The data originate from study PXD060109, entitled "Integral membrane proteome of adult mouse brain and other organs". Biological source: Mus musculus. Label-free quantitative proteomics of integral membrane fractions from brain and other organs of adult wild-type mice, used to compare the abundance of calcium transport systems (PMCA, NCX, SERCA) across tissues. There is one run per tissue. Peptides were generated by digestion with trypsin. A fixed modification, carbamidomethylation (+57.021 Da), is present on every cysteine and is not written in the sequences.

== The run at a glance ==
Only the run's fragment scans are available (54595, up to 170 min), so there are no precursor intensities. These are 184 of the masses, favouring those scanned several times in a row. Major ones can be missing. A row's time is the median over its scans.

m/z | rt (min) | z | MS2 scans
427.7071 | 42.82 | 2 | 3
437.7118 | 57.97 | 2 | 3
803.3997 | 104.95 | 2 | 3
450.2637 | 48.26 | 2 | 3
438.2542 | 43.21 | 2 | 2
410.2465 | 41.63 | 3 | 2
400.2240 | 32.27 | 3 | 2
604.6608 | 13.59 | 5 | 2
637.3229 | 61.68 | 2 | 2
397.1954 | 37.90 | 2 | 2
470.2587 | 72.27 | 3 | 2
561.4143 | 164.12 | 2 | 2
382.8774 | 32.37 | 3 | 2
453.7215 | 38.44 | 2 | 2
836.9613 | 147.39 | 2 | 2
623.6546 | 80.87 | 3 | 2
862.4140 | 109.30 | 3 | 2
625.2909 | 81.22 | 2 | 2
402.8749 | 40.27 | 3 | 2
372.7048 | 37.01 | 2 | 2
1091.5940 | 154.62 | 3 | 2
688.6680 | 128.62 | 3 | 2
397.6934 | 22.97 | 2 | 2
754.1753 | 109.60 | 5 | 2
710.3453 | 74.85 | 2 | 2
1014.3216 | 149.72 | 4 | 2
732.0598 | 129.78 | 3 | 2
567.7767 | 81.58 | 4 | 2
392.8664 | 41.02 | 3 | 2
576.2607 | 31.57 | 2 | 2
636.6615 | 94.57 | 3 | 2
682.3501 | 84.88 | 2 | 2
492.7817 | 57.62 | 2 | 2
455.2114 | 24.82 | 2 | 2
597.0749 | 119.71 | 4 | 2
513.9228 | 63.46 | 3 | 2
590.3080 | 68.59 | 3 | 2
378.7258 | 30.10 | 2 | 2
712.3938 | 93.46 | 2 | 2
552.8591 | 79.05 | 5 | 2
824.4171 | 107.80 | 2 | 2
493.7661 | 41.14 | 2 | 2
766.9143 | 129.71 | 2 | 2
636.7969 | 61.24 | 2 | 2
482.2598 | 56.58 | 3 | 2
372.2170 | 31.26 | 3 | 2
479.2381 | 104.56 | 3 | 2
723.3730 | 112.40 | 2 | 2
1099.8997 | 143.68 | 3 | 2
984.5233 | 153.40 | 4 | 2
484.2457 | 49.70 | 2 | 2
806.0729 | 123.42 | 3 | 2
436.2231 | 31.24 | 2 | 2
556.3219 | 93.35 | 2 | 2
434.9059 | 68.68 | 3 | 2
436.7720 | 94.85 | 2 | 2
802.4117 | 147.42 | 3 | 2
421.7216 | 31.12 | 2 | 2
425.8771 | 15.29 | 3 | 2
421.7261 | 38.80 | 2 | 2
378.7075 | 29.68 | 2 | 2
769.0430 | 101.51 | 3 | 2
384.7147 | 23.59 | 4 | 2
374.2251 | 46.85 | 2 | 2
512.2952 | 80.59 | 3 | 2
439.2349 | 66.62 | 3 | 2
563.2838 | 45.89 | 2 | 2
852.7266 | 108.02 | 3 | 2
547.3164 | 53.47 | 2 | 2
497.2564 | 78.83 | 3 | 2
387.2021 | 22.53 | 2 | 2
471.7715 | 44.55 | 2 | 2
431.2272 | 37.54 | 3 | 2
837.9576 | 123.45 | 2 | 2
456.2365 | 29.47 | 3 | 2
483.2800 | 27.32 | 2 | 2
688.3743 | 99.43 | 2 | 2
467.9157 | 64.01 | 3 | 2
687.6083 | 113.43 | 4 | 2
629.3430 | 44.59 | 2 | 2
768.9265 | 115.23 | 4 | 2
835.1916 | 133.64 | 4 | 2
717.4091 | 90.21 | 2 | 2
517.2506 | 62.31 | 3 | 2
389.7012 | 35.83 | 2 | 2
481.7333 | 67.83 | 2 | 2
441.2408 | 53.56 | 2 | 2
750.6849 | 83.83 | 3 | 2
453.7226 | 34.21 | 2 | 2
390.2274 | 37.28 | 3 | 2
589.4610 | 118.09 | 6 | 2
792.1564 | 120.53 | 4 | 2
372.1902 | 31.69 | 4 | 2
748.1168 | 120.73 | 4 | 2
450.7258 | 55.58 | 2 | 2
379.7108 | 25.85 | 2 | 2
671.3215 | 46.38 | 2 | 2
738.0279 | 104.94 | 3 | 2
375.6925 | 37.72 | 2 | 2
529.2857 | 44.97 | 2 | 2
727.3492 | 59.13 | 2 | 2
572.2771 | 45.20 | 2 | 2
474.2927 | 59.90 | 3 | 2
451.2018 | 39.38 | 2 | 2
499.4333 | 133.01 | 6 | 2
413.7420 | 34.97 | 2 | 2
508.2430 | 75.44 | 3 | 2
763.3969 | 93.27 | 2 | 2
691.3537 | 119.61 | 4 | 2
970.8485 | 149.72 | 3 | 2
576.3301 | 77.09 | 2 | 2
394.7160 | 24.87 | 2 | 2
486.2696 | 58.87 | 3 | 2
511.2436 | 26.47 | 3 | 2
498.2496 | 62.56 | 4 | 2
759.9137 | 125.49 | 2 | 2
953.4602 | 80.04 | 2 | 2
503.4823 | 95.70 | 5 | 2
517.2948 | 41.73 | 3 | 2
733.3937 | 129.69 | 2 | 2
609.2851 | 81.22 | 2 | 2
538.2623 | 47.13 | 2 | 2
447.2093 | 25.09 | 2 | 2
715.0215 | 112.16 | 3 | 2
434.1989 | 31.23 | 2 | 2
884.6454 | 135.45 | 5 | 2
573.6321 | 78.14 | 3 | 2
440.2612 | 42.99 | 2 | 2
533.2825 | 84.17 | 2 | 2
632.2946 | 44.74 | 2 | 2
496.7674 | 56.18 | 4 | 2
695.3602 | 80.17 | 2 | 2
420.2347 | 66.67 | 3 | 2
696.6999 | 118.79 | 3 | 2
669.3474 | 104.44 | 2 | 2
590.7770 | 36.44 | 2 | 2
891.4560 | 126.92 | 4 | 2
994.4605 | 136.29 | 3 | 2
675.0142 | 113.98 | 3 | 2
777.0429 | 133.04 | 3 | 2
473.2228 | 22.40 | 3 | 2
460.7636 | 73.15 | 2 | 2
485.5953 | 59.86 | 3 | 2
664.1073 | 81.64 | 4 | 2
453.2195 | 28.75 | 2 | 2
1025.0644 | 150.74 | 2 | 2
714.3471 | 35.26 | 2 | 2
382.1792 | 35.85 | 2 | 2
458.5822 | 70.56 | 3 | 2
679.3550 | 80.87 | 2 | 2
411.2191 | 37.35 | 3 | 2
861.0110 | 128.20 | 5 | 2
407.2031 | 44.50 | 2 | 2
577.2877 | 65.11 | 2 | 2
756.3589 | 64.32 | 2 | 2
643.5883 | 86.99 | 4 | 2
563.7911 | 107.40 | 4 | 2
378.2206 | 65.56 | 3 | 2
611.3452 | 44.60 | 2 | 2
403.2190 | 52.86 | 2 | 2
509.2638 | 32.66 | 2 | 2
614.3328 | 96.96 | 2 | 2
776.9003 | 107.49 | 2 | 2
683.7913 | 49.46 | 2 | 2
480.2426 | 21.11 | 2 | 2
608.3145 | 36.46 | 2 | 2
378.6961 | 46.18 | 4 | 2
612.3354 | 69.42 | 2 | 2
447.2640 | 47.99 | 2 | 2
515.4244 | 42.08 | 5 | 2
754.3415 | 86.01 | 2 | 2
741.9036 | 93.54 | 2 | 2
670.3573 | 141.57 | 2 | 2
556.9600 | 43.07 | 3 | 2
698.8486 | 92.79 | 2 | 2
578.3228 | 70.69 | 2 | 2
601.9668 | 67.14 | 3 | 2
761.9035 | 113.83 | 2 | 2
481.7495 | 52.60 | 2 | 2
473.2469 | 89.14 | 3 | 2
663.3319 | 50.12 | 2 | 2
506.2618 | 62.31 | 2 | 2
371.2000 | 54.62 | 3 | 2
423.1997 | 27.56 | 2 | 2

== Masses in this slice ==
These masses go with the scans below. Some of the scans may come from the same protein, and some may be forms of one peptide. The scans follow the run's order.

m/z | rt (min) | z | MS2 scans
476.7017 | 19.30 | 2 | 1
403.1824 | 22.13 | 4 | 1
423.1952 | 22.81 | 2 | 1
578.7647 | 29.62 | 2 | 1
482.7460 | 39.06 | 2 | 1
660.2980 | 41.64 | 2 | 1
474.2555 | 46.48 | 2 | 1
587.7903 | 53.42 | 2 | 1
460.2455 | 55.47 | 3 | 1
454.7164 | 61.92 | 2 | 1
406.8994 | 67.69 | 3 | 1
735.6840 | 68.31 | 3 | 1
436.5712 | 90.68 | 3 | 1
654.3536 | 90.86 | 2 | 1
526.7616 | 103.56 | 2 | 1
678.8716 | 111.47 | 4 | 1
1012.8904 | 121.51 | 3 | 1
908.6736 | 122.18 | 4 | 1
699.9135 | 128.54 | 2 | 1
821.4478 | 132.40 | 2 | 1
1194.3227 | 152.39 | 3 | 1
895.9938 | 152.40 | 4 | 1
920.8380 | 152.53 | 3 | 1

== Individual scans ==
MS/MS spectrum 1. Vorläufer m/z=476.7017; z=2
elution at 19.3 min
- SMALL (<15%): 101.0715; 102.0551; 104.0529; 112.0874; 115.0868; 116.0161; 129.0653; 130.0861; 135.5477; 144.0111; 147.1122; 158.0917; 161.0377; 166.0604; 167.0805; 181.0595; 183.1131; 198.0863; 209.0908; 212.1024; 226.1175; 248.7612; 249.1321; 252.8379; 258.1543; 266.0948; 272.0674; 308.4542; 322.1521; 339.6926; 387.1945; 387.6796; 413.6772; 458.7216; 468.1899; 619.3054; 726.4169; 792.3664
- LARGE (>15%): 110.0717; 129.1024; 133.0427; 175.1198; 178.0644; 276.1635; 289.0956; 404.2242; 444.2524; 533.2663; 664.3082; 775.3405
Interpreted peaks: y1+ = 175.1198, y2+ = 276.1635, y3+ = 404.2242, y4+ = 533.2663, y5+ = 664.3082, y6+ = 792.3664, b2+ = 289.0956, y1-NH3+ = 158.0917, y2-H2O+ = 258.1543, y3-NH3+ = 387.1945, y6-NH3+ = 775.3405, y6-H2O++ = 387.6796, b2-NH3+ = 272.0674, a1+ = 133.0427, prec-NH3++ = 468.1899, Imm-Q = 101.0715, Imm-E = 102.0551, Imm-M = 104.0529, Imm-R-NH3 = 112.0874
Top candidate: CQMEQTR
Probability correct: 0.99
Source protein: Low affinity immunoglobulin gamma Fc region receptor II (Fcgr2, P08101) (or a close relative)

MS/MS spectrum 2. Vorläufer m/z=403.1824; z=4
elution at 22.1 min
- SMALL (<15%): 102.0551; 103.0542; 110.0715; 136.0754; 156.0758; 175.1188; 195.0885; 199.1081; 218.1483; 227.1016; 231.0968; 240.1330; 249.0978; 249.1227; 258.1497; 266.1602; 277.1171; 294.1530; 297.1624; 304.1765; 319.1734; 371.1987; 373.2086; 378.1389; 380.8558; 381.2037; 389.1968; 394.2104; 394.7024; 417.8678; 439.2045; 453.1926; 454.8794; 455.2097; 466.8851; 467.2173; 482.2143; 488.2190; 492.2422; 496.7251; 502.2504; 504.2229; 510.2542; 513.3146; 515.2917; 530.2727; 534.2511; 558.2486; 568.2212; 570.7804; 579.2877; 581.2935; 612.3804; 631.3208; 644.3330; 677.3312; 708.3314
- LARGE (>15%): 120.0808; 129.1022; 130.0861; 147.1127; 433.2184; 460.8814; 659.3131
Interpreted peaks: y1+ = 175.1188, y3+ = 453.1926, y3++ = 227.1016, y4+ = 568.2212, y8++ = 534.2511, y11+++ = 488.2190, b2+ = 277.1171, y3-CH4SO+ = 389.1968, y4-CH4SO+ = 504.2229, y8-CH4SO++ = 502.2504, a2+ = 249.1227, Imm-E = 102.0551, Imm-H = 110.0715, Imm-F = 120.0808
Top candidate: FEEHKNEKDMM[Oxidation]R
Probability correct: 0.50
Also possible: FEEHKNEKDM[Oxidation]MR [0.50]
Source protein: NADH dehydrogenase [ubiquinone] 1 beta subcomplex subunit 9 (Ndufb9, Q9CQJ8)

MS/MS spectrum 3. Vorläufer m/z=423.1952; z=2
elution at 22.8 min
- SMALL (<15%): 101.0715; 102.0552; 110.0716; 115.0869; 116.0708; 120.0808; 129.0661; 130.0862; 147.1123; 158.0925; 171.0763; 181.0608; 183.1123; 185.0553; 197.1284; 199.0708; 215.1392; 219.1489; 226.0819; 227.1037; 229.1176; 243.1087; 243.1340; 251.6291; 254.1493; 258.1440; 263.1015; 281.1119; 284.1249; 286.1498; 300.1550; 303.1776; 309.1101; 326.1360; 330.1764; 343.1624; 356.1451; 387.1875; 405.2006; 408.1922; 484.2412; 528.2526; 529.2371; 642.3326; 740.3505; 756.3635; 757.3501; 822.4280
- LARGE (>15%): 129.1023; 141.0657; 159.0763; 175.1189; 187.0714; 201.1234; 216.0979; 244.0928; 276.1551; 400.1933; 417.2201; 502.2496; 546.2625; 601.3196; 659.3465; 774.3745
Interpreted peaks: no ion series assigned
Top candidate: no confident match

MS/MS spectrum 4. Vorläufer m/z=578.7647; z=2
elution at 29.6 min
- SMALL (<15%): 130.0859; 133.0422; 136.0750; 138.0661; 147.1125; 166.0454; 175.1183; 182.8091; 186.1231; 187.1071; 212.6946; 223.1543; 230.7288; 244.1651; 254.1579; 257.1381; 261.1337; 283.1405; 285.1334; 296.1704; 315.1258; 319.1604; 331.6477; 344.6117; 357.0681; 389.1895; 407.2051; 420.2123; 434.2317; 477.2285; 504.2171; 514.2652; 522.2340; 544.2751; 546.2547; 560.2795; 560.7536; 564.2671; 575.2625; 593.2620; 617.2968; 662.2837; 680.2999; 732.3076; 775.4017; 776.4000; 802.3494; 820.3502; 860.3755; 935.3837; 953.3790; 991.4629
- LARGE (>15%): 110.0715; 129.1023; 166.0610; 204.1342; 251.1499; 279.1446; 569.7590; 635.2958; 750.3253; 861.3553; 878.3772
Interpreted peaks: y1+ = 147.1125, y2+ = 204.1342, y3+ = 319.1604, y4+ = 420.2123, y5+ = 477.2285, y6+ = 564.2671, y7+ = 635.2958, y8+ = 750.3253, y9+ = 878.3772, y10+ = 991.4629, b1+ = 166.0610, b2+ = 279.1446, b3+ = 407.2051, b4+ = 522.2340, b5+ = 593.2620, b6+ = 680.2999, b9+ = 953.3790, y1-H2O+ = 129.1023, y1-NH3+ = 130.0859, y2-H2O+ = 186.1231, y2-NH3+ = 187.1071, y6-H2O+ = 546.2547, y7-H2O+ = 617.2968, y8-H2O+ = 732.3076, y9-H2O+ = 860.3755, y9-NH3+ = 861.3553, b2-H2O+ = 261.1337, b3-H2O+ = 389.1895, b4-H2O+ = 504.2171, b5-H2O+ = 575.2625, b6-H2O+ = 662.2837, b6-H2O++ = 331.6477, b8-H2O+ = 820.3502, b9-H2O+ = 935.3837, a1+ = 138.0661, a2+ = 251.1499, prec-H2O++ = 569.7590, Imm-H = 110.0715
Top candidate: [Formyl]-HLQDASGTDGK
Probability correct: 0.90
Source protein: Protein GPR108 (Gpr108, Q91WD0)

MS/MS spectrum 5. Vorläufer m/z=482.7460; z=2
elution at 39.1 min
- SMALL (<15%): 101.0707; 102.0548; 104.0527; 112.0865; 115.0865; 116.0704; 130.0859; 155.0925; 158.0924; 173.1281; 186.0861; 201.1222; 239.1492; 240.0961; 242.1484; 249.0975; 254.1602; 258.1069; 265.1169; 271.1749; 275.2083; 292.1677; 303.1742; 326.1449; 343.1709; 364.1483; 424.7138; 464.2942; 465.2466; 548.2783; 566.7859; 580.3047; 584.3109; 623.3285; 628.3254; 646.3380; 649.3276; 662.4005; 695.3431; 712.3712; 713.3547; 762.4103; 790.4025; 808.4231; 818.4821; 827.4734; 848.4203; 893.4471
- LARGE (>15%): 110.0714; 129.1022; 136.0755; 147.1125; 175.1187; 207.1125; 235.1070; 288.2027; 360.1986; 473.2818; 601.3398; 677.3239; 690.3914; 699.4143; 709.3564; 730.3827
Interpreted peaks: y1+ = 175.1187, y2+ = 303.1742, y3+ = 360.1986, y4+ = 473.2818, y5+ = 601.3398, y6+ = 730.3827, y7+ = 893.4471, b2+ = 235.1070, b3+ = 364.1483, y1-NH3+ = 158.0924, y3-NH3+ = 343.1709, y5-NH3+ = 584.3109, y6-H2O+ = 712.3712, y6-NH3+ = 713.3547, a2+ = 207.1125, GQ internal = 186.0861, EQ-H2O internal = 240.0961, QL internal = 242.1484, EQ internal = 258.1069, Imm-Q = 101.0707, Imm-E = 102.0548, Imm-R-NH3 = 112.0865, Imm-Y = 136.0755
Top candidate: AYEQLGQR
Probability correct: 0.99
Source protein: Sodium-coupled neutral amino acid transporter 5 (Slc38a5, Q3U1J0)
Likely co-fragmented peptide: VREYELR (2+, m/z 482.76): y2+ = 288.2027, b4+ = 548.2783, y4+ = 580.3047, b5+ = 677.3239, b6+ = 790.4025

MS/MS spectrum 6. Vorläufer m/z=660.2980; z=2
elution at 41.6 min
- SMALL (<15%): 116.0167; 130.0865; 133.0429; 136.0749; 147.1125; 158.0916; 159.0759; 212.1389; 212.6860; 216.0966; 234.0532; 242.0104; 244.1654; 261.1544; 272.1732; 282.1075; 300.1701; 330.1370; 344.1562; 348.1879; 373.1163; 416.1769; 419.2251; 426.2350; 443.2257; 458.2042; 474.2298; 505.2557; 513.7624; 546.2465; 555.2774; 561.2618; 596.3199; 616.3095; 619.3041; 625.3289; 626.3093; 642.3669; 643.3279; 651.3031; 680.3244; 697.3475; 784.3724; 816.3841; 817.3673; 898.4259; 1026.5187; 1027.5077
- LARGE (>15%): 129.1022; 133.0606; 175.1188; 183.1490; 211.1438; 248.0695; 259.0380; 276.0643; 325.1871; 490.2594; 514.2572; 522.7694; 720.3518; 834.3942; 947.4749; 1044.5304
Interpreted peaks: y1+ = 147.1125, y2+ = 261.1544, y3+ = 348.1879, y4+ = 419.2251, y5+ = 490.2594, y6+ = 619.3041, y7+ = 720.3518, y8+ = 834.3942, y9+ = 947.4749, y10+ = 1044.5304, y10++ = 522.7694, b2+ = 276.0643, b3+ = 373.1163, y1-H2O+ = 129.1022, y1-NH3+ = 130.0865, y8-H2O+ = 816.3841, y8-NH3+ = 817.3673, y10-H2O+ = 1026.5187, y10-NH3+ = 1027.5077, y10-H2O++ = 513.7624, y10-NH3++ = 514.2572, a2+ = 248.0695, AS internal = 159.0759, PL-CO internal = 183.1490, PL internal = 211.1438, NT internal = 216.0966, PLN internal = 325.1871, AASN internal = 344.1562, NTEA internal = 416.1769, PLNT internal = 426.2350, PLNTE internal = 555.2774, PLNTEA internal = 626.3093, Imm-C(cam) = 133.0429
Top candidate: DCPLNTEAASNK
Probability correct: 0.99
Source protein: AP-1 complex subunit beta-1 (Ap1b1, O35643)

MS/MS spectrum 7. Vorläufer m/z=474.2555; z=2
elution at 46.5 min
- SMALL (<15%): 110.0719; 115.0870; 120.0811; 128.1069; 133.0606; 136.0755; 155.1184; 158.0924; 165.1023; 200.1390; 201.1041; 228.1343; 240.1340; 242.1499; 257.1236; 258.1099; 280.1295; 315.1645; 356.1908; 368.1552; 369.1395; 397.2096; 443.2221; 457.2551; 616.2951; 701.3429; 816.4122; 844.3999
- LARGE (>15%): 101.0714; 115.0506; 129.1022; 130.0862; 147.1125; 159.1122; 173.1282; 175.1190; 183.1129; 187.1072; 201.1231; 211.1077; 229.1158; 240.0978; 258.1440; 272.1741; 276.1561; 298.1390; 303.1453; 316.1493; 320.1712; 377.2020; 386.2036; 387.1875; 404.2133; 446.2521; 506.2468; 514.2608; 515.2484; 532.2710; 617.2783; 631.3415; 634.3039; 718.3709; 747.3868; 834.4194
Interpreted peaks: y1+ = 147.1125, y2+ = 276.1561, y3+ = 377.2020, y4+ = 506.2468, y5+ = 634.3039, y6+ = 747.3868, y7+ = 834.4194, b2+ = 201.1231, y1-H2O+ = 129.1022, y1-NH3+ = 130.0862, y2-H2O+ = 258.1440, y5-H2O+ = 616.2951, y5-NH3+ = 617.2783, y7-H2O+ = 816.4122, b2-H2O+ = 183.1129, a2+ = 173.1282, Imm-Q = 101.0714
Top candidate: LSLQETEK
Probability correct: 0.99
Source protein: Protein GPR108 (Gpr108, Q91WD0)

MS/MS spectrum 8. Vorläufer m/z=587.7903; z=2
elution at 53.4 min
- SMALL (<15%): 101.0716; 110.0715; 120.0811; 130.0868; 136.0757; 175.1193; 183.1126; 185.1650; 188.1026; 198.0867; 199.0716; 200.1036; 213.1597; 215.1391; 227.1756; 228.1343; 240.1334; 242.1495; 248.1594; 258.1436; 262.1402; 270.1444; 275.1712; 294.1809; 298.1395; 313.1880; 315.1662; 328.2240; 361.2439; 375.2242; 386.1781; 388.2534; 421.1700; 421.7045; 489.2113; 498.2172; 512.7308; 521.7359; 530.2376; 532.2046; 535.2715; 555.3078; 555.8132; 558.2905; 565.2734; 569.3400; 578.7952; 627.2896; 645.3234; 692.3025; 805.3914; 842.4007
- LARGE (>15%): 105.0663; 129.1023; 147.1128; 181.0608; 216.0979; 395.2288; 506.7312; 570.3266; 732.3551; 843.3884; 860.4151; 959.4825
Interpreted peaks: y1+ = 147.1128, y2+ = 294.1809, y3+ = 395.2288, y4+ = 558.2905, y5+ = 645.3234, y6+ = 732.3551, y7+ = 860.4151, y8+ = 959.4825, b2+ = 216.0979, b3+ = 315.1662, y1-H2O+ = 129.1023, y1-NH3+ = 130.0868, y7-H2O+ = 842.4007, y7-NH3+ = 843.3884, y7-H2O++ = 421.7045, y9-H2O++ = 535.2715, b2-H2O+ = 198.0867, b2-NH3+ = 199.0716, b3-NH3+ = 298.1395, a2+ = 188.1026, QV internal = 228.1343, Imm-Q = 101.0716, Imm-F = 120.0811, Imm-Y = 136.0757
Top candidate: SQVQSSYTFK
Probability correct: 0.99
Source protein: a variant or close relative of Low affinity immunoglobulin gamma Fc region receptor II (Fcgr2, P08101)

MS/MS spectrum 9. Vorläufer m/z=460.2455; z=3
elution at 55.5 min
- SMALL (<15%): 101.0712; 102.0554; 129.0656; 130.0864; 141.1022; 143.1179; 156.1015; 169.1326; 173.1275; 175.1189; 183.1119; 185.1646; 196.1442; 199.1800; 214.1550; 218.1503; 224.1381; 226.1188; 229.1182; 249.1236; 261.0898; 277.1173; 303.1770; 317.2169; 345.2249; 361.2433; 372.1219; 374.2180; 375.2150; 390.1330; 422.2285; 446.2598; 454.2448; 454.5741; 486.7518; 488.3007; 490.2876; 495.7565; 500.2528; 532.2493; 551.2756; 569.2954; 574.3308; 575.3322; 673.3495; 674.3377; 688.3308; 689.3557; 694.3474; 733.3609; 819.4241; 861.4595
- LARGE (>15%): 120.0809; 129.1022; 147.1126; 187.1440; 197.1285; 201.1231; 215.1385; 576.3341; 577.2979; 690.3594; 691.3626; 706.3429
Interpreted peaks: y1+ = 147.1126, y3+ = 361.2433, y4+ = 490.2876, y7+ = 861.4595, y8++ = 495.7565, y9++ = 569.2954, y1-H2O+ = 129.1022, y1-NH3+ = 130.0864, y7-H2O++ = 422.2285, y8-H2O++ = 486.7518, b2-H2O+ = 224.1381, b4-H2O+ = 500.2528, a1+ = 101.0712, a2+ = 214.1550, prec-H2O+++ = 454.2448, prec-NH3+++ = 454.5741, Imm-E = 102.0554, Imm-F = 120.0809
Top candidate: QIFEENKETLK
Probability correct: 0.99
Source protein: Transmembrane protein 208 (Tmem208, Q9CR96)

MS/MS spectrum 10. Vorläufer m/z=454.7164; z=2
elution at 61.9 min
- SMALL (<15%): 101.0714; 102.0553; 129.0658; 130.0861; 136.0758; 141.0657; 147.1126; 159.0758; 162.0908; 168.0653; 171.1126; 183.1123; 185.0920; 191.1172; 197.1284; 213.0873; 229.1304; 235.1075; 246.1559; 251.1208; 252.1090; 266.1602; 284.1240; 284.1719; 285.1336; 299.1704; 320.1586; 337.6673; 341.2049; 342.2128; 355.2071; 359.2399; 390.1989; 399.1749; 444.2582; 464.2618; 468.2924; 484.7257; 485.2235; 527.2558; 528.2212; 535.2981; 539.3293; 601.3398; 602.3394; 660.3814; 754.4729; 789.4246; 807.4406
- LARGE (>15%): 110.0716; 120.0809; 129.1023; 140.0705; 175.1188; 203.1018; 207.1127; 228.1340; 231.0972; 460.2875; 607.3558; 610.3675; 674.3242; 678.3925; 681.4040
Interpreted peaks: y1+ = 147.1126, y3+ = 390.1989, y4+ = 527.2558, y5+ = 674.3242, y5++ = 337.6673, b2+ = 235.1075, y1-H2O+ = 129.1023, y1-NH3+ = 130.0861, a2+ = 207.1127, FHN internal = 399.1749, FHNE internal = 528.2212, Imm-E = 102.0553, Imm-H = 110.0716, Imm-F = 120.0809
Top candidate: SFFHNEK
Probability correct: 0.35
Source protein: Low affinity immunoglobulin gamma Fc region receptor II (Fcgr2, P08101) (or a close relative), if the peptide is right

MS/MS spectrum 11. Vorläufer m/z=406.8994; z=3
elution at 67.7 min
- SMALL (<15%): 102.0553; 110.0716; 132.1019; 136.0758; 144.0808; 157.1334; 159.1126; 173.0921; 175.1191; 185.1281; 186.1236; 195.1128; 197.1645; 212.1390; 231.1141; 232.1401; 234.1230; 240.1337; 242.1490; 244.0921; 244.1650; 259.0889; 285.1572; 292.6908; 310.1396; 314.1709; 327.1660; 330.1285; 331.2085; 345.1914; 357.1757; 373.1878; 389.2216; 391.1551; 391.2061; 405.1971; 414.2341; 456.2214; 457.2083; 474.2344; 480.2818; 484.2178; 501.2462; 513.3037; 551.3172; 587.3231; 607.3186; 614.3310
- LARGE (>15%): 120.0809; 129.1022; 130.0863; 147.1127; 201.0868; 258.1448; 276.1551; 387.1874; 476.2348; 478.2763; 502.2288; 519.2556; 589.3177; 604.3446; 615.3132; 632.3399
Interpreted peaks: y1+ = 175.1191, y2+ = 232.1401, y3+ = 331.2085, y4+ = 478.2763, y5+ = 607.3186, b4+ = 414.2341, b5+ = 513.3037, a2+ = 129.1022, Imm-E = 102.0553, Imm-F = 120.0809
Top candidate: VGKEVVEFVGR
Probability correct: 0.99
Source protein: NLR family member X1 (Nlrx1, Q3TL44)

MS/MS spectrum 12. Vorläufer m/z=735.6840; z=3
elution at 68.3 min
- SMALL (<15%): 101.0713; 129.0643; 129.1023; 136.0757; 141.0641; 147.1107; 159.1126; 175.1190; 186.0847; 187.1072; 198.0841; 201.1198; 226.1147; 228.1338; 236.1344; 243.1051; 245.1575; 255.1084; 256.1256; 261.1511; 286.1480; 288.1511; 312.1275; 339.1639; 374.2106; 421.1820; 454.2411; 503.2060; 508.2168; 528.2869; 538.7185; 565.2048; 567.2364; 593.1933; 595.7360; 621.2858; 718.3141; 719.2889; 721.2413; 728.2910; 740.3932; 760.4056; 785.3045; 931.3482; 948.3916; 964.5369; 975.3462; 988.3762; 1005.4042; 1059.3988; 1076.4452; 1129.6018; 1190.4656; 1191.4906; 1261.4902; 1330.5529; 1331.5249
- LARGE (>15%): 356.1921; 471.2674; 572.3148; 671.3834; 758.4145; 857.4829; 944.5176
Interpreted peaks: y1+ = 175.1190, y3+ = 374.2106, y4+ = 471.2674, y4++ = 236.1344, y5+ = 572.3148, y6+ = 671.3834, y7+ = 758.4145, y8+ = 857.4829, y9+ = 944.5176, y12+ = 1129.6018, b2+ = 228.1338, b3+ = 356.1921, b8+ = 948.3916, b9+ = 1005.4042, b10+ = 1076.4452, y2-NH3+ = 286.1480, y4-NH3+ = 454.2411, b3-NH3+ = 339.1639, b9-NH3+ = 988.3762, b14-H2O+ = 1330.5529, b14-NH3+ = 1331.5249, GA internal = 129.0643, SV-CO internal = 159.1126, SV internal = 187.1072, Imm-Q = 101.0713, Imm-Y = 136.0757
Top candidate: LNQPDCGYGAGGASVSVTPAQR
Probability correct: 0.99
Source protein: NLR family member X1 (Nlrx1, Q3TL44)

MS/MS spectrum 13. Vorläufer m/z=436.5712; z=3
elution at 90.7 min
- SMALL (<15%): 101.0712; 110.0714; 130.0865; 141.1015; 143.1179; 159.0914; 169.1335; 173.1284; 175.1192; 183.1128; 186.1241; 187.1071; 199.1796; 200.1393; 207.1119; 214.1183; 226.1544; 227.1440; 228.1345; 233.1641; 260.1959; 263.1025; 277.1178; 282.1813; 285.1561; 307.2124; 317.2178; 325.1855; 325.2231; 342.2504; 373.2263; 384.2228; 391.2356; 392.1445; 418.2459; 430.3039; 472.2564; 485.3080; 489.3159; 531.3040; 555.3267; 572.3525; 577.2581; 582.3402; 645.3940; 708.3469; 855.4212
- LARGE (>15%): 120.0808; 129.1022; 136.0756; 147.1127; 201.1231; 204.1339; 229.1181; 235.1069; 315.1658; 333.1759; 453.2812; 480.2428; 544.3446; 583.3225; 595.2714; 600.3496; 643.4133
Interpreted peaks: y1+ = 147.1127, y2+ = 204.1339, y3+ = 333.1759, y4+ = 480.2428, y5+ = 595.2714, y7+ = 855.4212, b2+ = 226.1544, b3+ = 325.2231, b4+ = 453.2812, b4++ = 227.1440, b5+ = 600.3496, y1-H2O+ = 129.1022, y1-NH3+ = 130.0865, y2-H2O+ = 186.1241, y2-NH3+ = 187.1071, y3-H2O+ = 315.1658, y5-H2O+ = 577.2581, b3-H2O+ = 307.2124, b5-H2O+ = 582.3402, b5-NH3+ = 583.3225, a5+ = 572.3525, VQ-CO internal = 200.1393, VQ internal = 228.1345, DF-CO internal = 235.1069, DF internal = 263.1025, FE internal = 277.1178, PVQ internal = 325.1855, DFE internal = 392.1445, PVQF internal = 472.2564, Imm-Q = 101.0712, Imm-F = 120.0808
Top candidate: KPVQFLDFEGK
Probability correct: 0.99
Source protein: Sodium-coupled neutral amino acid transporter 5 (Slc38a5, Q3U1J0)
Likely co-fragmented peptide: DLVNIGLK (2+, m/z 436.27): b2+ = 229.1181, y2+ = 260.1959, y3+ = 317.2178, y4+ = 430.3039, y5+ = 544.3446, y6+ = 643.4133

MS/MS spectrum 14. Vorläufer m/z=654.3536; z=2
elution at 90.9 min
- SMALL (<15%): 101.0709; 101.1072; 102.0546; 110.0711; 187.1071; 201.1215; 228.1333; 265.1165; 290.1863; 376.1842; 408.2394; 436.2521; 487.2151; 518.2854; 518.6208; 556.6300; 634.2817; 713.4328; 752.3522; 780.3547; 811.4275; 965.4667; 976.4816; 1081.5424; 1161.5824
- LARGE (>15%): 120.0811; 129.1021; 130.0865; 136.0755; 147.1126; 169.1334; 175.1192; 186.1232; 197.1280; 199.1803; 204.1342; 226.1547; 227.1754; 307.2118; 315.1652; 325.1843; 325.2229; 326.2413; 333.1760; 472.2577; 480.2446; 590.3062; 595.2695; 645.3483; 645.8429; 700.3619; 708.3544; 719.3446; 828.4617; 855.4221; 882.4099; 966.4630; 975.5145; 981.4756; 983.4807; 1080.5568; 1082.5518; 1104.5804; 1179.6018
The same neutral mass as scan 13, at another charge and at about the same time. Shared peaks include that scan's b2+, b3+, y1+, y2+, y3+, y4+, y5+ and y7+.
Interpreted peaks: y1+ = 147.1126, y2+ = 204.1342, y3+ = 333.1760, y4+ = 480.2446, y5+ = 595.2695, y6+ = 708.3544, y7+ = 855.4221, y8+ = 983.4807, y9+ = 1082.5518, y10+ = 1179.6018, y10++ = 590.3062, b2+ = 226.1547, b3+ = 325.2229, b6+ = 713.4328, b7+ = 828.4617, b9+ = 1104.5804, b10+ = 1161.5824, y1-H2O+ = 129.1021, y1-NH3+ = 130.0865, y2-H2O+ = 186.1232, y2-NH3+ = 187.1071, y3-H2O+ = 315.1652, y8-H2O+ = 965.4667, y8-NH3+ = 966.4630, b3-H2O+ = 307.2118, b4-NH3+ = 436.2521, b7-NH3+ = 811.4275, a1+ = 101.1072, prec-H2O++ = 645.3483, prec-NH3++ = 645.8429, PV-CO internal = 169.1334, PV internal = 197.1280, VQ internal = 228.1333, PVQ internal = 325.1843, FLD internal = 376.1842, PVQF internal = 472.2577, PVQFLD internal = 700.3619, Imm-Q = 101.0709, Imm-E = 102.0546, Imm-F = 120.0811
Top candidate: KPVQFLDFEGK
Probability correct: 0.99
Source protein: Sodium-coupled neutral amino acid transporter 5 (Slc38a5, Q3U1J0)

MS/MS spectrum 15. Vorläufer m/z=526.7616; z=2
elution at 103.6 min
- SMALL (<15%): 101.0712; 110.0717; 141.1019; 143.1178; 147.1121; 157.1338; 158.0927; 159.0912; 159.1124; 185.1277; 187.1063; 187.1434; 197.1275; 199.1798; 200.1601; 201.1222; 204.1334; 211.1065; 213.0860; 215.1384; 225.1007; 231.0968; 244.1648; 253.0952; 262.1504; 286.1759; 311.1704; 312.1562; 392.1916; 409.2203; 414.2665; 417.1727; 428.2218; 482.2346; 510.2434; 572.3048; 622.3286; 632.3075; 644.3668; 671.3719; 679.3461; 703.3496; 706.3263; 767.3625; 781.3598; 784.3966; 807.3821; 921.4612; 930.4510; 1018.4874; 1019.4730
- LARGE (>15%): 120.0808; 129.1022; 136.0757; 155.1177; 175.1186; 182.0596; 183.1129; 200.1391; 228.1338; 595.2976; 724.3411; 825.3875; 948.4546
Interpreted peaks: y1+ = 175.1186, y2+ = 262.1504, y3+ = 409.2203, y4+ = 595.2976, y5+ = 724.3411, y6+ = 825.3875, b2+ = 228.1338, y1-NH3+ = 158.0927, y3-NH3+ = 392.1916, y5-H2O+ = 706.3263, y6-H2O+ = 807.3821, b2-NH3+ = 211.1065, b3-H2O+ = 311.1704, b3-NH3+ = 312.1562, a2+ = 200.1391, LT-CO internal = 187.1434, LT-H2O internal = 197.1275, TE-H2O internal = 213.0860, LT internal = 215.1384, TE internal = 231.0968, TEW internal = 417.1727, Imm-F = 120.0808, Imm-W = 159.0912
Top candidate: NLTEWFSR
Probability correct: 0.99
Source protein: NLR family member X1 (Nlrx1, Q3TL44)

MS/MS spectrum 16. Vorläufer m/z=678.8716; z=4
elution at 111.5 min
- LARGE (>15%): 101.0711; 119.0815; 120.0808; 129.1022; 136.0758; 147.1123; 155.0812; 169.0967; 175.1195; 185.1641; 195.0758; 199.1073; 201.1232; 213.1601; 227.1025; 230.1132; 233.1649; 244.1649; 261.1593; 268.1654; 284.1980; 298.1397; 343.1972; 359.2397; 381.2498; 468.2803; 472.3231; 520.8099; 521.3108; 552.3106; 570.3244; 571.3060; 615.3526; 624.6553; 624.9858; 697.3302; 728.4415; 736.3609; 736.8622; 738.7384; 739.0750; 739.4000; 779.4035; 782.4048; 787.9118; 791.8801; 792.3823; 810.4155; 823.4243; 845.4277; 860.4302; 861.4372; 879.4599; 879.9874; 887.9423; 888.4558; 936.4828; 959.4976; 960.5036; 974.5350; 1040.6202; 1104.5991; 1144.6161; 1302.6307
Interpreted peaks: y1+ = 147.1123, y2+ = 244.1649, y6+ = 570.3244, y8+ = 782.4048, y11+ = 1104.5991, y15++ = 739.4000, y16++ = 787.9118, y17++ = 823.4243, y18++ = 887.9423, y19++ = 936.4828, y19+++ = 624.6553, b2+ = 261.1593, b6+ = 615.3526, b7+ = 728.4415, y1-H2O+ = 129.1022, y6-H2O+ = 552.3106, y12-NH3+ = 1144.6161, y16-NH3++ = 779.4035, a2+ = 233.1649, AGT internal = 230.1132, PGL internal = 268.1654, GLL internal = 284.1980, PEA internal = 298.1397, PGLL internal = 381.2498, Imm-Q = 101.0711, Imm-F = 120.0808, y19+++ M+1 = 624.9858
Top candidate: LFISPGLLPEAPTQSGPPKPDPAGTPK
Probability correct: 0.98
Source protein: Protein GPR108 (Gpr108, Q91WD0)

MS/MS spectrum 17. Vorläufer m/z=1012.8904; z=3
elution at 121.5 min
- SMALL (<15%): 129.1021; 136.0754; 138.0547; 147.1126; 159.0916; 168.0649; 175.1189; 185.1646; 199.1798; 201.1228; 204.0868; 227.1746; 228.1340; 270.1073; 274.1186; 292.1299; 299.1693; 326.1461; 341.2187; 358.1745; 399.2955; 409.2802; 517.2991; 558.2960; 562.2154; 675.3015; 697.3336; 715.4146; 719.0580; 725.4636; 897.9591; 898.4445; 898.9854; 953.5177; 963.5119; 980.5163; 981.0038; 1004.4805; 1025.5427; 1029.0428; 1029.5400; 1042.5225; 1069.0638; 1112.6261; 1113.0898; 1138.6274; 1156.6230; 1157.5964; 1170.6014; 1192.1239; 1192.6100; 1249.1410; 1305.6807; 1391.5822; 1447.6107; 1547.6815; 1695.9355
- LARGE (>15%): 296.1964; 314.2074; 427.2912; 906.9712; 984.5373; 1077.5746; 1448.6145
Interpreted peaks: y1+ = 147.1126, y4+ = 517.2991, y8+ = 984.5373, y9+ = 1112.6261, y14+ = 1695.9355, y15++ = 898.9854, y16++ = 980.5163, y17++ = 1029.0428, y18++ = 1077.5746, y19++ = 1113.0898, y20++ = 1156.6230, y21++ = 1192.1239, y22++ = 1249.1410, y23++ = 1305.6807, b2+ = 201.1228, b3+ = 314.2074, b4+ = 427.2912, b7+ = 725.4636, y1-H2O+ = 129.1021, y18-NH3++ = 1069.0638, b3-H2O+ = 296.1964, b4-H2O+ = 409.2802, a4+ = 399.2955, II-CO internal = 199.1798, II internal = 227.1746, IN internal = 228.1340, INA internal = 299.1693, IIN internal = 341.2187, PPY internal = 358.1745, Imm-Y = 136.0754, y17++ M+1 = 1029.5400
Top candidate: ISIIINASAPPYTVQNELKPEQIEQLK
Probability correct: 0.99
Source protein: Nuclear RNA export factor 1 (Nxf1, Q99JX7)

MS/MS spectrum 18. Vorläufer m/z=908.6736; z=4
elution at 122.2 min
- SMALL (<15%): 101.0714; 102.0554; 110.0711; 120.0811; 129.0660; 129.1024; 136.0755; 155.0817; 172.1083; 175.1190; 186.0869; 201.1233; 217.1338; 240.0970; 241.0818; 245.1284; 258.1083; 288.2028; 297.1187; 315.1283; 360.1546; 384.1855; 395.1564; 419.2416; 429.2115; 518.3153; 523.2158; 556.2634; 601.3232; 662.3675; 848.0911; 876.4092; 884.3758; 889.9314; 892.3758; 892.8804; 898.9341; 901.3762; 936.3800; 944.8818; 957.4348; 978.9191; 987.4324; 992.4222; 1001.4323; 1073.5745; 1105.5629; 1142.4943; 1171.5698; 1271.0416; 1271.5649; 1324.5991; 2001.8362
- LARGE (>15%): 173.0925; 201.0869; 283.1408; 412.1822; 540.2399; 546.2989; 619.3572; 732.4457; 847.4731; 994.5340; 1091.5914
Interpreted peaks: y1+ = 175.1190, y2+ = 288.2028, y3+ = 419.2416, y4+ = 518.3153, y5+ = 619.3572, y6+ = 732.4457, y7+ = 847.4731, y8+ = 994.5340, y9+ = 1091.5914, y9++ = 546.2989, b2+ = 201.0869, b9+ = 992.4222, b15++ = 901.3762, b16++ = 944.8818, b17+ = 2001.8362, b17++ = 1001.4323, b20++ = 1142.4943, b22++ = 1271.0416, y9-H2O+ = 1073.5745, y10-H2O++ = 601.3232, b15-H2O++ = 892.3758, b16-NH3++ = 936.3800, a2+ = 173.0925, PG internal = 155.0817, GQ internal = 186.0869, SL internal = 201.1233, PF-CO internal = 217.1338, QE-H2O internal = 240.0970, PF internal = 245.1284, QE internal = 258.1083, PGQ internal = 283.1408, EGQ-H2O internal = 297.1187, EGQ internal = 315.1283, PFD internal = 360.1546, PGQE internal = 412.1822, PGQEQ internal = 540.2399, Imm-Q = 101.0714, Imm-E = 102.0554, Imm-H = 110.0711, Imm-F = 120.0811, Imm-Y = 136.0755, b15-H2O++ M+1 = 892.8804
Top candidate: AEEGQYSLNFHNCHNSIPGQEQPFDLTVMIR
Probability correct: 0.98
Source protein: Protein GPR108 (Gpr108, Q91WD0)

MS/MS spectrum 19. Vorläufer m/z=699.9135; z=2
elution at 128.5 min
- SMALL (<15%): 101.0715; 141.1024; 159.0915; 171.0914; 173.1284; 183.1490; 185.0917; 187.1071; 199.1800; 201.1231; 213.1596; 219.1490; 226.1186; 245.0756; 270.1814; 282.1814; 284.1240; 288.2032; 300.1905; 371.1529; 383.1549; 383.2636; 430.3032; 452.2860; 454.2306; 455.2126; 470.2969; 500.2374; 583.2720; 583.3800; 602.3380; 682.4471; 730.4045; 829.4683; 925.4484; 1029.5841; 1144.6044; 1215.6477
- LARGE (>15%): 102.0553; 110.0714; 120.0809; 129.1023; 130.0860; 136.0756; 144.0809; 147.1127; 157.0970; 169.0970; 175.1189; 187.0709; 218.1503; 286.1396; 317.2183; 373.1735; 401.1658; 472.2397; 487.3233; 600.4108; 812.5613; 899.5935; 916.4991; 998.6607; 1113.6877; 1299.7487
Interpreted peaks: y1+ = 147.1127, y2+ = 218.1503, y3+ = 317.2183, y4+ = 430.3032, y5+ = 487.3233, y6+ = 600.4108, y8+ = 812.5613, y9+ = 899.5935, y10+ = 998.6607, y11+ = 1113.6877, y13+ = 1299.7487, b2+ = 157.0970, b3+ = 286.1396, b4+ = 401.1658, b5+ = 500.2374, y1-NH3+ = 130.0860, y2-NH3+ = 201.1231, y3-NH3+ = 300.1905, y5-NH3+ = 470.2969, y6-NH3+ = 583.3800, y7-NH3+ = 682.4471, b4-H2O+ = 383.1549, a2+ = 129.1023, a4+ = 373.1735, a5+ = 472.2397, VS-H2O internal = 169.0970, GE internal = 187.0709, VS internal = 187.1071, LV internal = 213.1596, ED internal = 245.0756, VLG internal = 270.1814, LVLG internal = 383.2636, Imm-E = 102.0553
Top candidate: VGEDVSLVLGIVAK
Probability correct: 0.99
Source protein: NLR family member X1 (Nlrx1, Q3TL44)

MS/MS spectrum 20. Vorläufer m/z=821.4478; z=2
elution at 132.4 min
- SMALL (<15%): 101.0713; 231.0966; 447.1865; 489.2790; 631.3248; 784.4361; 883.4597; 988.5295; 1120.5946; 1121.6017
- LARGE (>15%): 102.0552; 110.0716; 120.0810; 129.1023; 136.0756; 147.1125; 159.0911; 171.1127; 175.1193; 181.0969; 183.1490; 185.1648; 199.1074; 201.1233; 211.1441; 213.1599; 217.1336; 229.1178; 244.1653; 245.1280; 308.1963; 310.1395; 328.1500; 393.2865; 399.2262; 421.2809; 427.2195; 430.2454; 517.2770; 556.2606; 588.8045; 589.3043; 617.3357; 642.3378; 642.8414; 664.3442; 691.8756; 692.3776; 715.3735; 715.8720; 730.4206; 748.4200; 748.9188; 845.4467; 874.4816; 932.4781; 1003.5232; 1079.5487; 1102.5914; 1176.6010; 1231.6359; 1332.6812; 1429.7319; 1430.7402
Interpreted peaks: y1+ = 147.1125, y2+ = 244.1653, y3+ = 430.2454, y4+ = 517.2770, y5+ = 664.3442, y7+ = 874.4816, y8+ = 1003.5232, y9+ = 1102.5914, y10+ = 1231.6359, y11+ = 1332.6812, y12+ = 1429.7319, y12++ = 715.3735, b2+ = 213.1599, y1-H2O+ = 129.1023, a2+ = 185.1648, PTE-H2O internal = 310.1395, PTE internal = 328.1500, VPTE internal = 427.2195, PTEVE internal = 556.2606, PLFSW internal = 631.3248, Imm-E = 102.0552, Imm-F = 120.0810, Imm-W = 159.0911, y12++ M+1 = 715.8720, y12+ M+1 = 1430.7402
Top candidate: IVPTEVEPLFSWPK
Probability correct: 0.99
Source protein: Sodium-coupled neutral amino acid transporter 5 (Slc38a5, Q3U1J0)
Likely co-fragmented peptide: LPPLPSLTSQPHQVLASEPIPFSDLQQVSR (4+, m/z 821.19): y1+ = 175.1193, b2+ = 211.1441, b3+ = 308.1963, b4+ = 421.2809, y4+ = 489.2790, y5+ = 617.3357, y6+ = 730.4206, y7+ = 845.4467, y8+ = 932.4781, y9+ = 1079.5487, y10+ = 1176.6010

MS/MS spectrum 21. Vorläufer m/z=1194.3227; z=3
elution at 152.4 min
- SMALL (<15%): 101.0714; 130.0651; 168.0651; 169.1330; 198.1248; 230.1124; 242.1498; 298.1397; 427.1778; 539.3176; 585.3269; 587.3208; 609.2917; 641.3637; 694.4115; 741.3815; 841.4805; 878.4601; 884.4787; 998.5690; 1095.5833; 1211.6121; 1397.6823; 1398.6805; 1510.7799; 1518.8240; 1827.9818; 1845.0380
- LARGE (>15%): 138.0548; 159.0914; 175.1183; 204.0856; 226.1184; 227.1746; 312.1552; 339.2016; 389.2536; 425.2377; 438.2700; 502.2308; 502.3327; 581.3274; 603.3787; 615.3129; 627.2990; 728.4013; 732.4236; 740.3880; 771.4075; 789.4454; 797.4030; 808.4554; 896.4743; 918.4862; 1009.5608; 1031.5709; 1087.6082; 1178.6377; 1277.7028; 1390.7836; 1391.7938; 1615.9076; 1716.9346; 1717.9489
Interpreted peaks: y1+ = 175.1183, y3+ = 389.2536, y4+ = 502.3327, y5+ = 603.3787, y6+ = 732.4236, y7+ = 789.4454, y8+ = 918.4862, y9+ = 1031.5709, y10+ = 1178.6377, y11+ = 1277.7028, y12+ = 1390.7836, y13+ = 1518.8240, y14+ = 1615.9076, y14++ = 808.4554, y15+ = 1716.9346, y16+ = 1845.0380, b6+ = 627.2990, b7+ = 740.3880, b8+ = 797.4030, b9+ = 896.4743, b10+ = 1009.5608, b12+ = 1211.6121, b13+ = 1397.6823, b14+ = 1510.7799, y16-NH3+ = 1827.9818, b3-H2O+ = 298.1397, b6-H2O+ = 609.2917, b9-H2O+ = 878.4601, PQ-CO internal = 198.1248, PQ internal = 226.1184, LL internal = 227.1746, QT internal = 230.1124, LQ internal = 242.1498, DPV internal = 312.1552, PQL internal = 339.2016, PVDL internal = 425.2377, PQLV internal = 438.2700, ISDW internal = 502.2308, PVDLGV internal = 581.3274, Imm-Q = 101.0714, Imm-W = 159.0914, y12+ M+1 = 1391.7938, b13+ M+1 = 1398.6805, y15+ M+1 = 1717.9489
Top candidate: LSDPVDLGVISDWLLLQTPQLVFLEGETITLR
Probability correct: 0.99
Source protein: Low affinity immunoglobulin gamma Fc region receptor II (Fcgr2, P08101)

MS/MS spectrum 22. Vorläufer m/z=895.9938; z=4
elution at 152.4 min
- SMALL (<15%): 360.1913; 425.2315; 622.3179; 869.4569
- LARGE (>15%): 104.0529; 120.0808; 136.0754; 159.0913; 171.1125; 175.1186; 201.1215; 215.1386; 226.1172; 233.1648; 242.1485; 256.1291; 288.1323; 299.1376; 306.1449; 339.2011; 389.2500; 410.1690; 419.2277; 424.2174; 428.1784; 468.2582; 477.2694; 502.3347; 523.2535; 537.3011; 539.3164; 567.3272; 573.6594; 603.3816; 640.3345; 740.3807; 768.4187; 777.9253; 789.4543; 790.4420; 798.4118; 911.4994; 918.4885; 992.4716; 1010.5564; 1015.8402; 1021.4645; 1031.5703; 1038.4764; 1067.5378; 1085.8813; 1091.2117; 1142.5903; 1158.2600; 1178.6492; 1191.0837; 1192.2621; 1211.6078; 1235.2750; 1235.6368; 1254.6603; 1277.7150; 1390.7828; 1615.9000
The same neutral mass as scan 21, in a different charge state and at about the same time. The peaks in common include scan 21's y4+, y5+, y8+, y9+, y10+, y11+, y12+ and y14+.
Interpreted peaks: y1+ = 175.1186, y3+ = 389.2500, y4+ = 502.3347, y5+ = 603.3816, y8+ = 918.4885, y9+ = 1031.5703, y10+ = 1178.6492, y11+ = 1277.7150, y12+ = 1390.7828, y14+ = 1615.9000, b2+ = 201.1215, b7+ = 740.3807, b12+ = 1211.6078, PQL internal = 339.2011, Imm-F = 120.0808, Imm-W = 159.0913
Top candidate: LSDPVDLGVISDWLLLQTPQLVFLEGETITLR
Probability correct: 0.90
Source protein: Low affinity immunoglobulin gamma Fc region receptor II (Fcgr2, P08101)

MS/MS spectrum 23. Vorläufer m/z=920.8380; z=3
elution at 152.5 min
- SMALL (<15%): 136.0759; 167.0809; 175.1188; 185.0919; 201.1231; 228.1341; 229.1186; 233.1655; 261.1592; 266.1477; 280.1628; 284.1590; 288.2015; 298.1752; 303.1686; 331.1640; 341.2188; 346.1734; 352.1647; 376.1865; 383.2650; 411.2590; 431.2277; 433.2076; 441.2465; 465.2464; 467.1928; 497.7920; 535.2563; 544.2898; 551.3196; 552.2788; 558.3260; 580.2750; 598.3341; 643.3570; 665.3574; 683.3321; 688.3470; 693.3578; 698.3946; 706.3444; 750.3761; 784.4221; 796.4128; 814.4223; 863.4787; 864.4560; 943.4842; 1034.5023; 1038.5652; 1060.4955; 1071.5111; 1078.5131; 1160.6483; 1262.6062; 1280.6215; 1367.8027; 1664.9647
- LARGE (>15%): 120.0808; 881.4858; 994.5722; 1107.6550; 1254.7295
Interpreted peaks: y1+ = 175.1188, y2+ = 288.2015, y4+ = 598.3341, y6+ = 784.4221, y7+ = 881.4858, y7++ = 441.2465, y8+ = 994.5722, y8++ = 497.7920, y9+ = 1107.6550, y10+ = 1254.7295, y11+ = 1367.8027, y14+ = 1664.9647, b2+ = 229.1186, b3+ = 376.1865, b4+ = 433.2076, b5+ = 580.2750, b6+ = 693.3578, b7+ = 750.3761, b13+ = 1280.6215, y7-H2O+ = 863.4787, y7-NH3+ = 864.4560, b11-H2O+ = 1078.5131, b13-H2O+ = 1262.6062, a2+ = 201.1231, a5+ = 552.2788, PS-H2O internal = 167.0809, PS internal = 185.0919, IF-CO internal = 233.1655, IF internal = 261.1592, PSV-H2O internal = 266.1477, PSL-H2O internal = 280.1628, PSV internal = 284.1590, PSL internal = 298.1752, FGF internal = 352.1647, PSLI internal = 411.2590, PSVF internal = 431.2277, IFGF internal = 465.2464, PSLIF internal = 558.3260, Imm-F = 120.0808, Imm-Y = 136.0759
Top candidate: DIFGFIGSTSAPSLIFILPSVFYLR
Probability correct: 0.99
Source protein: Sodium-coupled neutral amino acid transporter 5 (Slc38a5, Q3U1J0)

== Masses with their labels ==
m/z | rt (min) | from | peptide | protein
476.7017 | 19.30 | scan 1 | CQMEQTR | Fcgr2 (or a close relative)
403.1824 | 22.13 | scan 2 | FEEHKNEKDMM[Oxidation]R (site uncertain) | Ndufb9
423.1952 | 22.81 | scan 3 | not assigned | -
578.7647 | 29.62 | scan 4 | [Formyl]-HLQDASGTDGK | Gpr108
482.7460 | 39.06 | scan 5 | AYEQLGQR | Slc38a5
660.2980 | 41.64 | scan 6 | DCPLNTEAASNK | Ap1b1
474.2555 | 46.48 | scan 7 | LSLQETEK | Gpr108
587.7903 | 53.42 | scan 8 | SQVQSSYTFK | a variant or close relative of Fcgr2
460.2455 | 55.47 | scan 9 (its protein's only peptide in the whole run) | QIFEENKETLK | Tmem208 (rests on one peptide)
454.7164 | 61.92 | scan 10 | SFFHNEK (only a guess) | Fcgr2 (or a close relative), if the peptide is right
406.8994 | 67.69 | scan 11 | VGKEVVEFVGR | Nlrx1
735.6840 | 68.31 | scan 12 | LNQPDCGYGAGGASVSVTPAQR | Nlrx1
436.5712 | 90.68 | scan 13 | KPVQFLDFEGK | Slc38a5
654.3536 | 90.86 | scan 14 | KPVQFLDFEGK | Slc38a5
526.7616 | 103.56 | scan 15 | NLTEWFSR | Nlrx1
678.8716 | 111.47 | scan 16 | LFISPGLLPEAPTQSGPPKPDPAGTPK | Gpr108
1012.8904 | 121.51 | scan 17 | ISIIINASAPPYTVQNELKPEQIEQLK | Nxf1
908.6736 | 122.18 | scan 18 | AEEGQYSLNFHNCHNSIPGQEQPFDLTVMIR | Gpr108
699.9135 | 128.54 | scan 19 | VGEDVSLVLGIVAK | Nlrx1
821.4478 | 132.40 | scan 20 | IVPTEVEPLFSWPK | Slc38a5
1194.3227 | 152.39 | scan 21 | LSDPVDLGVISDWLLLQTPQLVFLEGETITLR | Fcgr2
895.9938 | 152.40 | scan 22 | LSDPVDLGVISDWLLLQTPQLVFLEGETITLR | Fcgr2
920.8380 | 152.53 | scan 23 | DIFGFIGSTSAPSLIFILPSVFYLR | Slc38a5

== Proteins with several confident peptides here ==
- Scans 1, 8, 21 and 22: 3 peptides of Low affinity immunoglobulin gamma Fc region receptor II (Fcgr2, P08101) or of its close relatives. Scan 10 may belong here too.
- Scans 4, 7, 16 and 18: 4 peptides of Protein GPR108 (Gpr108, Q91WD0). These scans cover residues 71-78, 138-164, 241-271 and 449-459 of its 569 residues.
- Scans 5, 13, 14, 20 and 23: 4 peptides of Sodium-coupled neutral amino acid transporter 5 (Slc38a5, Q3U1J0). These scans cover residues 47-57, 120-127 and 406-444 of its 479 residues.
- Scans 11, 12, 15 and 19: 4 peptides of NLR family member X1 (Nlrx1, Q3TL44). These scans cover residues 85-92, 326-347 and 518-542 of its 975 residues.